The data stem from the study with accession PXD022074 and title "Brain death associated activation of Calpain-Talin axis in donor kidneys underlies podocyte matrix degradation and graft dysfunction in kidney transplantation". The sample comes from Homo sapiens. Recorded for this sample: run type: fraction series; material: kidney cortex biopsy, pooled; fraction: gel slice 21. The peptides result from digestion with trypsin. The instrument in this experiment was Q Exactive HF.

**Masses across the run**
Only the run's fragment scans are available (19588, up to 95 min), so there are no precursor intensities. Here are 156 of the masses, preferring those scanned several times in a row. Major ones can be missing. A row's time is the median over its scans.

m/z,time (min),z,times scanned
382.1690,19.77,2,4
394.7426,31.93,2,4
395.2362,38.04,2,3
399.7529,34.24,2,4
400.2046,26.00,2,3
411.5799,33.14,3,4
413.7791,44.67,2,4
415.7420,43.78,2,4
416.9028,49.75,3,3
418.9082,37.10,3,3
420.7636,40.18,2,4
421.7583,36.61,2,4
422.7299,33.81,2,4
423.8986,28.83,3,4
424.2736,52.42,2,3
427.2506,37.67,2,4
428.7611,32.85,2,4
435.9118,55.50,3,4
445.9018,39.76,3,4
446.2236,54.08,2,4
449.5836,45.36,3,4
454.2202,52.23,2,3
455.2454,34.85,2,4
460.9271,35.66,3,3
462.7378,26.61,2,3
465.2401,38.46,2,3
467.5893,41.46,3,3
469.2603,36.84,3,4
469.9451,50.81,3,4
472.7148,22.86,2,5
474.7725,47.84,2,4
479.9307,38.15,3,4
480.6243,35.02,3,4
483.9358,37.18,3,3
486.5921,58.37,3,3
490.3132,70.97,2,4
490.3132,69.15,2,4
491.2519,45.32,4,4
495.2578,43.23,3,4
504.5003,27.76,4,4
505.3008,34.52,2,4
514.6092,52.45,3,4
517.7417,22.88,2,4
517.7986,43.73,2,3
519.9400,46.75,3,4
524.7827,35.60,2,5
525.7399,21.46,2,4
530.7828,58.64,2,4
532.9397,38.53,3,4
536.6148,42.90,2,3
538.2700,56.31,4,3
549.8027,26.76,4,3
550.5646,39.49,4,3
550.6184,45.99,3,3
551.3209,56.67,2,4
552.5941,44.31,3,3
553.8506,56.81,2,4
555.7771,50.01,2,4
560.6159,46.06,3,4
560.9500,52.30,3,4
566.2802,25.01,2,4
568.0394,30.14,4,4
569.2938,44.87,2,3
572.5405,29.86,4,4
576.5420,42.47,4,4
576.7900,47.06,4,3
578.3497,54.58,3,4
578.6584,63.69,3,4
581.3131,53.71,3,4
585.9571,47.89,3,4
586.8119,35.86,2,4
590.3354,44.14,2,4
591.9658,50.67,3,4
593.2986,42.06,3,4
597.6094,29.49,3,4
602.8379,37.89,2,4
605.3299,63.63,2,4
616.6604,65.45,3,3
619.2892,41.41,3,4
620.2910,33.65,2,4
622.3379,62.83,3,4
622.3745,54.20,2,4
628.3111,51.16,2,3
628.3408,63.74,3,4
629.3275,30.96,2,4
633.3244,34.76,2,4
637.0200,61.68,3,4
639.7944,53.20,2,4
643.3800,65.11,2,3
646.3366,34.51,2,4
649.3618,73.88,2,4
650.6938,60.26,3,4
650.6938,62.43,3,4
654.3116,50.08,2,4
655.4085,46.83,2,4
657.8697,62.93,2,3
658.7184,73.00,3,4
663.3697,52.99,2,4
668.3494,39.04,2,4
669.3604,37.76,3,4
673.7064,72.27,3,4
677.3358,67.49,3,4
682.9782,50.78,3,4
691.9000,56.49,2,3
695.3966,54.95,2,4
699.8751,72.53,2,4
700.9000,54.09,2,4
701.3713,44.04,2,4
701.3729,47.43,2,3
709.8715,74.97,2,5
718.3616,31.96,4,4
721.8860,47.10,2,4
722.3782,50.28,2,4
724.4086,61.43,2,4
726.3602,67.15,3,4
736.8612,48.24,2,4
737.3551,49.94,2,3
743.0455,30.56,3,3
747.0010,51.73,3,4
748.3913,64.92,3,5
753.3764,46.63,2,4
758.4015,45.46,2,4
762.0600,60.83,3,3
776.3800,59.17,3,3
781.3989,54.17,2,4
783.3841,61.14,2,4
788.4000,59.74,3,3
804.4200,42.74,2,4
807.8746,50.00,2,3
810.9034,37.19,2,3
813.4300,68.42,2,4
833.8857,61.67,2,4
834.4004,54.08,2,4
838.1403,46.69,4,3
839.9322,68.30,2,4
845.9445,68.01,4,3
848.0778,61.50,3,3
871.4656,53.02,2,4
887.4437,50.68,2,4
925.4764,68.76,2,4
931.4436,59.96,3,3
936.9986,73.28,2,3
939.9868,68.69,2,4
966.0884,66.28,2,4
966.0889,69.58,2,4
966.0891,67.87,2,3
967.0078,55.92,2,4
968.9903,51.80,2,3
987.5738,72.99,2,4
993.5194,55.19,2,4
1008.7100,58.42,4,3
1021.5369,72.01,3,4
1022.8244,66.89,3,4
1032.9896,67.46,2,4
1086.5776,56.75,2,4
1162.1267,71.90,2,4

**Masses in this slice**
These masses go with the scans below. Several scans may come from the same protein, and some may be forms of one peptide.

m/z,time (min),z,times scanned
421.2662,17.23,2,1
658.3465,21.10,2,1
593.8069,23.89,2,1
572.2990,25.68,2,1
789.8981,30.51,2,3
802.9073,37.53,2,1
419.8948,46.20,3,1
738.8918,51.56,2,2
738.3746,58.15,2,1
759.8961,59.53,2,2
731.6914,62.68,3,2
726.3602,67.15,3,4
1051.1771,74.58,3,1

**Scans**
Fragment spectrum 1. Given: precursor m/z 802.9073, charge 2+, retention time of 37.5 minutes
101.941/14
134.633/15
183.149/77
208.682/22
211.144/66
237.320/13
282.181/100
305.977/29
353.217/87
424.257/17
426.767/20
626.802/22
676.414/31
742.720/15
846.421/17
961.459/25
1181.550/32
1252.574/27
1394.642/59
Ions assigned: 183.149: a2; 211.144: b2; 282.181: b3; 353.217: b4; 424.257: b5; 626.802: y11 2+; 961.459: y8; 1181.550: y10; 1252.574: y11; 1394.642: y13
Top hit: [Delta:H(2)C(2)]-ALAAAGYDVEKNNSR 0.40
From: Histone H1.4 (H1-4, P10412) (or a close relative), if the peptide is right

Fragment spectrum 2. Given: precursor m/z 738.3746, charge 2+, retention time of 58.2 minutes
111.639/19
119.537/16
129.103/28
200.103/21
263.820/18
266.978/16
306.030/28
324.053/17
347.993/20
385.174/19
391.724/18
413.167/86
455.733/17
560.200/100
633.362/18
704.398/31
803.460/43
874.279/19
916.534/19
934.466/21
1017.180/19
Ions assigned: 129.103: y1-H2O; 385.174: a4; 413.167: b4; 560.200: b5; 633.362: y6; 704.398: y7; 803.460: y8; 916.534: y9
Top hit: [Gln->pyro-Glu]-QSDVM[Oxidation]IVAGTLTNK 0.90
From: NADH dehydrogenase [ubiquinone] iron-sulfur protein 7, mitochondrial (NDUFS7, O75251)

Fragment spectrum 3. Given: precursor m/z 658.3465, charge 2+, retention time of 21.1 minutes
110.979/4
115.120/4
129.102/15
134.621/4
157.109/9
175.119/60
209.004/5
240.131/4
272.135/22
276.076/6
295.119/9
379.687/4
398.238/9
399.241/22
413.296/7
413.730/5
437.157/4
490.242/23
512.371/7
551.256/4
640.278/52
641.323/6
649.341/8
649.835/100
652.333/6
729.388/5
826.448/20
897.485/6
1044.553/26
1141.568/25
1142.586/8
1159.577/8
Ions assigned: 157.109: y1-H2O; 175.119: y1; 272.135: b2; 413.730: y7 2+; 490.242: b4; 649.341: prec-H2O 2+; 649.835: prec-NH3 2+; 729.388: y6; 826.448: y7; 897.485: y8; 1044.553: y9; 1141.568: b10; 1159.577: y10
Top hit: RDFAPP[Oxidation]GQQKR 0.60
From: Voltage-gated monoatomic cation channel TMEM109 (TMEM109, Q9BVC6), if the peptide is right

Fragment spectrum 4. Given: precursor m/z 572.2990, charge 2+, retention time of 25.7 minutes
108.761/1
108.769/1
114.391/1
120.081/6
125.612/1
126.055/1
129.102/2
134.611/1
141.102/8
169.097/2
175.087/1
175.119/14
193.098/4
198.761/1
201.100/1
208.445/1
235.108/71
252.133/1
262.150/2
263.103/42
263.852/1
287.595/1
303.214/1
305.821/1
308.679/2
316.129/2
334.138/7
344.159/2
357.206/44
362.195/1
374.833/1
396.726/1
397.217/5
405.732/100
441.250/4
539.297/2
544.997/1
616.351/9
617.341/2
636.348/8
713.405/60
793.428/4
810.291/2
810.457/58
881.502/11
Ions assigned: 120.081: imm. F; 141.102: internal AP-CO; 169.097: internal AP; 175.119: y1; 235.108: a2; 252.133: internal PPG; 263.103: b2; 303.214: y2; 308.679: y5 2+; 316.129: b3-H2O; 334.138: b3; 357.206: y6 2+; 397.217: y7-NH3 2+; 405.732: y7 2+; 441.250: y8 2+; 539.297: internal PGQQK; 616.351: y5; 636.348: internal PPGQQK; 713.405: y6; 793.428: y7-NH3; 810.457: y7; 881.502: y8
Top hit: DFAPPGQQKR 0.99
From: Voltage-gated monoatomic cation channel TMEM109 (TMEM109, Q9BVC6)

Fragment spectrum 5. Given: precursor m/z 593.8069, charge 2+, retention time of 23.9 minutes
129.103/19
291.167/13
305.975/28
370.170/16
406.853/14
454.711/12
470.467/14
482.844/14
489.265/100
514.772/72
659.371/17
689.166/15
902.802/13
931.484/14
Ions assigned: 129.103: y1-H2O; 291.167: y3; 370.170: internal PGSQ; 489.265: y5; 514.772: y11 2+; 659.371: y7; 931.484: y10
Top hit: ASPGSQAVPTSGK 0.90
From: Transmembrane protein 88 (TMEM88, Q6PEY1)

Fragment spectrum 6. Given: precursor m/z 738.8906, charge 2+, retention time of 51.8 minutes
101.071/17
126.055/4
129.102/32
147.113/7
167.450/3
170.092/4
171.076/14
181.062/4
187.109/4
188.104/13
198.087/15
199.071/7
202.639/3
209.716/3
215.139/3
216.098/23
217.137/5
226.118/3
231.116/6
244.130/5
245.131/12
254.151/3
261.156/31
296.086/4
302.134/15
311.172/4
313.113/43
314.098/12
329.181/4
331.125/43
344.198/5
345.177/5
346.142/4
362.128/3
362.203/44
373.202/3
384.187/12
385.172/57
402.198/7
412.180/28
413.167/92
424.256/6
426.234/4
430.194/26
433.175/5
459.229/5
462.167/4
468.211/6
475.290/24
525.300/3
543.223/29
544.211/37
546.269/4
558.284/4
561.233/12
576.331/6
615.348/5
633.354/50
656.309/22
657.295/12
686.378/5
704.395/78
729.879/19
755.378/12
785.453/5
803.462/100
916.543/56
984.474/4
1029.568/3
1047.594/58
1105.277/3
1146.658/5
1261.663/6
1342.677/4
Relative to scan 2, this peptide measures about 1.03 Da heavier. Recurring here: scan 2's y6, y7, y8 and y9. Shifted by that mass: scan 2's b5 to 561.233.
Ions assigned: 101.071: a1; 129.102: y1-H2O; 147.113: y1; 188.104: a2; 198.087: b2-H2O; 199.071: b2-NH3; 215.139: internal TL; 216.098: b2; 217.137: internal MI-CO; 231.116: internal VM; 244.130: y2-NH3; 245.131: internal MI; 261.156: y2; 302.134: internal SDV; 311.172: internal LTN-H2O; 313.113: b3-H2O; 314.098: b3-NH3; 329.181: internal LTN; 331.125: b3; 344.198: y3-H2O; 345.177: y3-NH3; 346.142: internal DVM; 362.203: y3; 402.198: a4; 412.180: b4-H2O; 413.167: b4-NH3; 430.194: b4; 433.175: internal SDVM; 459.229: internal DVMI; 475.290: y4; 543.223: b5-H2O; 544.211: b5-NH3; 561.233: b5; 576.331: y5; 615.348: y6-H2O; 633.354: y6; 656.309: b6-H2O; 657.295: b6-NH3; 686.378: y7-H2O; 704.395: y7; 729.879: prec-H2O 2+; 755.378: b7-H2O; 785.453: y8-H2O; 803.462: y8; 916.543: y9; 984.474: b10-H2O; 1029.568: y10-H2O; 1047.594: y10; 1146.658: y11
Top hit: QSDVMIVAGTLTNK 0.99
From: NADH dehydrogenase [ubiquinone] iron-sulfur protein 7, mitochondrial (NDUFS7, O75251)

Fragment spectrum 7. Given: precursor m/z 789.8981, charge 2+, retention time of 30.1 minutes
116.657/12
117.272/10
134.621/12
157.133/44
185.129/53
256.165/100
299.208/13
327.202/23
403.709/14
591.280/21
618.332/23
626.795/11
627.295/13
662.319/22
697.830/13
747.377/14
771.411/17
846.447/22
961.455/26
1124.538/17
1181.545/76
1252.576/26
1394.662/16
Ions assigned: 157.133: a2; 185.129: b2; 256.165: b3; 299.208: a4; 327.202: b4; 591.280: y10 2+; 618.332: b7; 626.795: y11 2+; 627.295: y11 2+ isotope; 662.319: y12 2+; 697.830: y13 2+; 747.377: y6; 846.447: y7; 961.455: b10; 1124.538: y9; 1181.545: y10; 1252.576: y11; 1394.662: y13
Top hit: ALAAAGYDVEKNNSR 0.99
From: Histone H1.4 (H1-4, P10412) (or a close relative)

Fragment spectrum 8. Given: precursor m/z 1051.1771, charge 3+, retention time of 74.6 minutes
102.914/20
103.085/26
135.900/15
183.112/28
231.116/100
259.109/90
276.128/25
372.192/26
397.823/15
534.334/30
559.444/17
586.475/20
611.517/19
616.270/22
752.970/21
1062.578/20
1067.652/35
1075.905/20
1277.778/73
Ions assigned: 231.116: a2; 259.109: b2; 372.192: b3; 534.334: y10 2+; 616.270: b5; 1067.652: y10; 1277.778: y12
Top hit: [Delta:H(2)C(2)]-TMLEDLGMDDEGDDDPVPLPNVNAAILKK 0.35
From: S-phase kinase-associated protein 1 (SKP1, P63208), if the peptide is right

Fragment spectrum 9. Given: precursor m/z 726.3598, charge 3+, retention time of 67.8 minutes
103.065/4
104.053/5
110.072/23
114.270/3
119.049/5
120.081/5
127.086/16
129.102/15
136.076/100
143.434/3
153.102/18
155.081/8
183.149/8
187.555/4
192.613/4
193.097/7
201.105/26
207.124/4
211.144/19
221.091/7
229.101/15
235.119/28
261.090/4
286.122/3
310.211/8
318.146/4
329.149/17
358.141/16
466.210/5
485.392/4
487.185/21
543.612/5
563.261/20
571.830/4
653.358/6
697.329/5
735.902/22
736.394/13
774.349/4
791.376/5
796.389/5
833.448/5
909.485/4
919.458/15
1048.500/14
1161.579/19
Ions assigned: 104.053: imm. M; 110.072: imm. H; 120.081: imm. F; 127.086: internal GP-CO; 136.076: imm. Y; 155.081: internal GP; 183.149: internal PL-CO; 193.097: a2; 201.105: internal PM-CO; 207.124: internal PH-CO; 211.144: internal PL; 221.091: b2; 229.101: internal PM; 235.119: internal PH; 261.090: internal ME; 286.122: internal GPM; 310.211: internal PLV; 318.146: b3; 329.149: y2; 358.141: internal PME; 466.210: y3; 487.185: internal PMEE; 563.261: y4; 735.902: y12 2+; 791.376: y6; 919.458: y7; 1048.500: y8; 1161.579: y9
Top hit: YGPMEEPLVIEKDLPHYF 0.99
From: Phospholipid hydroperoxide glutathione peroxidase GPX4 (GPX4, P36969)

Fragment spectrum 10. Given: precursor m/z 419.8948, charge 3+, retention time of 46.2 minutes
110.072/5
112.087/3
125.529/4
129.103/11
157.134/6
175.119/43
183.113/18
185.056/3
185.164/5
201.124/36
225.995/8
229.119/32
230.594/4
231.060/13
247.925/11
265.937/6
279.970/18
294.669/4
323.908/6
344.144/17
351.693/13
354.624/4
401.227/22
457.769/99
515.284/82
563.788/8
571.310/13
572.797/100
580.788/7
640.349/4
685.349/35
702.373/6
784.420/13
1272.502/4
Ions assigned: 112.087: imm. R-NH3; 175.119: y1; 201.124: a2; 229.119: b2; 231.060: internal DD; 294.669: y4 2+; 344.144: b3; 351.693: y5 2+; 401.227: y6 2+; 457.769: y7 2+; 515.284: y8 2+; 563.788: y9-H2O 2+; 571.310: y4-NH3; 572.797: y9 2+; 685.349: y5-NH3; 702.373: y5; 784.420: y6-NH3
Top hit: LDDLVNWARR 0.99
From: NADH dehydrogenase [ubiquinone] iron-sulfur protein 7, mitochondrial (NDUFS7, O75251)

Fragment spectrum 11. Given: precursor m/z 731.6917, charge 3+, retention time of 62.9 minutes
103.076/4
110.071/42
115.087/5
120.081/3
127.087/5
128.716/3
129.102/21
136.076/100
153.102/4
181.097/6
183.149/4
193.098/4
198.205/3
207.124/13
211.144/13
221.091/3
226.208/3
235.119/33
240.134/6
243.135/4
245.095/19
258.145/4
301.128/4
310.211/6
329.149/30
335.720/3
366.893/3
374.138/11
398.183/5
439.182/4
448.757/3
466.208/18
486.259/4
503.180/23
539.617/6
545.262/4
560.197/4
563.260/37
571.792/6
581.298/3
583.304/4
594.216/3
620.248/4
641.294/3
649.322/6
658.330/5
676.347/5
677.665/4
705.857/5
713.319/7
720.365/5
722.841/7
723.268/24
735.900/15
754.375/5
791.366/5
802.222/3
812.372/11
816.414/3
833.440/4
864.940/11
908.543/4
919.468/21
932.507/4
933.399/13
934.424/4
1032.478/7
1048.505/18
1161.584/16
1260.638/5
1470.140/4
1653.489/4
Relative to scan 9, this peptide measures about 16.00 Da heavier. Shared peaks include that scan's y2, y3, y4, y6, y7, y8, y9 and y12 2+.
Ions assigned: 110.071: imm. H; 120.081: imm. F; 136.076: imm. Y; 183.149: internal PL-CO; 193.098: a2; 207.124: internal PH-CO; 211.144: internal PL; 221.091: b2; 235.119: internal PH; 240.134: internal EK-H2O; 243.135: internal IE; 245.095: internal PM[Oxidation]; 258.145: internal EK; 301.128: internal HY; 310.211: internal PLV; 329.149: y2; 374.138: internal PM[Oxidation]E; 398.183: internal PHY; 466.208: y3; 503.180: internal PM[Oxidation]EE; 563.260: y4; 581.298: y9 2+; 594.216: b5; 658.330: y16 3+; 676.347: y5; 713.319: internal PM[Oxidation]EEPL; 723.268: b6; 735.900: y12 2+; 791.366: y6; 864.940: y14 2+; 919.468: y7; 933.399: b8; 1032.478: b9; 1048.505: y8; 1161.584: y9; 1260.638: y10
Top hit: YGPM[Oxidation]EEPLVIEKDLPHYF 0.99
From: Phospholipid hydroperoxide glutathione peroxidase GPX4 (GPX4, P36969)

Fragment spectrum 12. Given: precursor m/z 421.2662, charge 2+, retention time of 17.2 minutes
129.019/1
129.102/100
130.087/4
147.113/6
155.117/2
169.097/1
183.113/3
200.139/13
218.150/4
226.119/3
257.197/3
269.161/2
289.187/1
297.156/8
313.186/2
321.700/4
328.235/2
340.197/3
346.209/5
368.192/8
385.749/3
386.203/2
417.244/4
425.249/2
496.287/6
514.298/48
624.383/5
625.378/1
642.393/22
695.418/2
Ions assigned: 129.102: y1-H2O; 130.087: y1-NH3; 147.113: y1; 169.097: internal PA; 183.113: b2-NH3; 200.139: b2; 218.150: y2; 226.119: internal PAG; 257.197: internal KK; 289.187: y3; 297.156: internal PAGA; 313.186: y7-NH3 2+; 321.700: y7 2+; 328.235: b3; 346.209: y4; 368.192: internal PAGAA; 385.749: y8 2+; 417.244: y5; 514.298: y6; 624.383: b7; 642.393: y7; 695.418: b8
Top hit: AKKPAGAAK 0.99
From: Histone H1.4 (H1-4, P10412)

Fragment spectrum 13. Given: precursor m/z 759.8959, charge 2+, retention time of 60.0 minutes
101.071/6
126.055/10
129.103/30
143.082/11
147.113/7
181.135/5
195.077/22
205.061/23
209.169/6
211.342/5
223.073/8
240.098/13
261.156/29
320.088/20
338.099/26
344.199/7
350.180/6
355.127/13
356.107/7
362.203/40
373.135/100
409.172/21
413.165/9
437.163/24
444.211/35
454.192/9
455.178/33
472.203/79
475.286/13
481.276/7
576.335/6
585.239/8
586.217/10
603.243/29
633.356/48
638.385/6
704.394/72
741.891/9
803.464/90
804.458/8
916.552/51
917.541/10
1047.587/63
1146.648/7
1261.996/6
Compared with scan 6, this peptide measures about 42.01 Da heavier. The peaks in common include that scan's y4, y5, y6, y7, y8, y9, y10 and y11. Shifted by that mass: that scan's b3 to 373.135, b4 to 472.203, b5 to 603.243.
Ions assigned: 101.071: imm. Q; 129.103: y1-H2O; 143.082: a1; 147.113: y1; 240.098: b2-H2O; 261.156: y2; 344.199: internal VMI; 355.127: b3-H2O; 356.107: b3-NH3; 362.203: y3; 373.135: b3; 444.211: a4; 454.192: b4-H2O; 455.178: b4-NH3; 472.203: b4; 475.286: y4; 576.335: y5; 585.239: b5-H2O; 586.217: b5-NH3; 603.243: b5; 633.356: y6; 704.394: y7; 803.464: y8; 916.552: y9; 1047.587: y10; 1146.648: y11
Top hit: [Acetyl]-QSDVMIVAGTLTNK 0.75
From: NADH dehydrogenase [ubiquinone] iron-sulfur protein 7, mitochondrial (NDUFS7, O75251), if the peptide is right

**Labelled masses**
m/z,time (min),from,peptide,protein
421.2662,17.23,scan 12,AKKPAGAAK,H1-4
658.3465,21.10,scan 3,RDFAPP[Oxidation]GQQKR (uncertain),"TMEM109, if the peptide is right"
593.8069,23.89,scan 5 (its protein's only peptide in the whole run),ASPGSQAVPTSGK,TMEM88 (rests on one peptide)
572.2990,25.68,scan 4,DFAPPGQQKR,TMEM109
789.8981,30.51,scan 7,ALAAAGYDVEKNNSR,H1-4 (or a close relative)
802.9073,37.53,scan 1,[Delta:H(2)C(2)]-ALAAAGYDVEKNNSR (only a guess),"H1-4 (or a close relative), if the peptide is right"
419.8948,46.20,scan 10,LDDLVNWARR,NDUFS7
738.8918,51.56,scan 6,QSDVMIVAGTLTNK,NDUFS7
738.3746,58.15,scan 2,[Gln->pyro-Glu]-QSDVM[Oxidation]IVAGTLTNK,NDUFS7
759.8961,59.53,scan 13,[Acetyl]-QSDVMIVAGTLTNK (uncertain),"NDUFS7, if the peptide is right"
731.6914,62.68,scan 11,YGPM[Oxidation]EEPLVIEKDLPHYF,GPX4
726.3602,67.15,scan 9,YGPMEEPLVIEKDLPHYF,GPX4
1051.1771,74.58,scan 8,[Delta:H(2)C(2)]-TMLEDLGMDDEGDDDPVPLPNVNAAILKK (only a guess),"SKP1, if the peptide is right"

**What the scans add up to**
- Scans 2, 6 and 10: 2 peptides of NADH dehydrogenase [ubiquinone] iron-sulfur protein 7, mitochondrial (NDUFS7, O75251). These scans cover residues 67-76 and 116-129 of its 213 residues. Scan 13 may belong here too.
- Scans 7 and 12: 2 peptides of Histone H1.4 (H1-4, P10412). These scans cover residues 65-79 and 128-136 of its 219 residues. 1 of the peptides could also come from a close relative. Scan 1 may belong here too.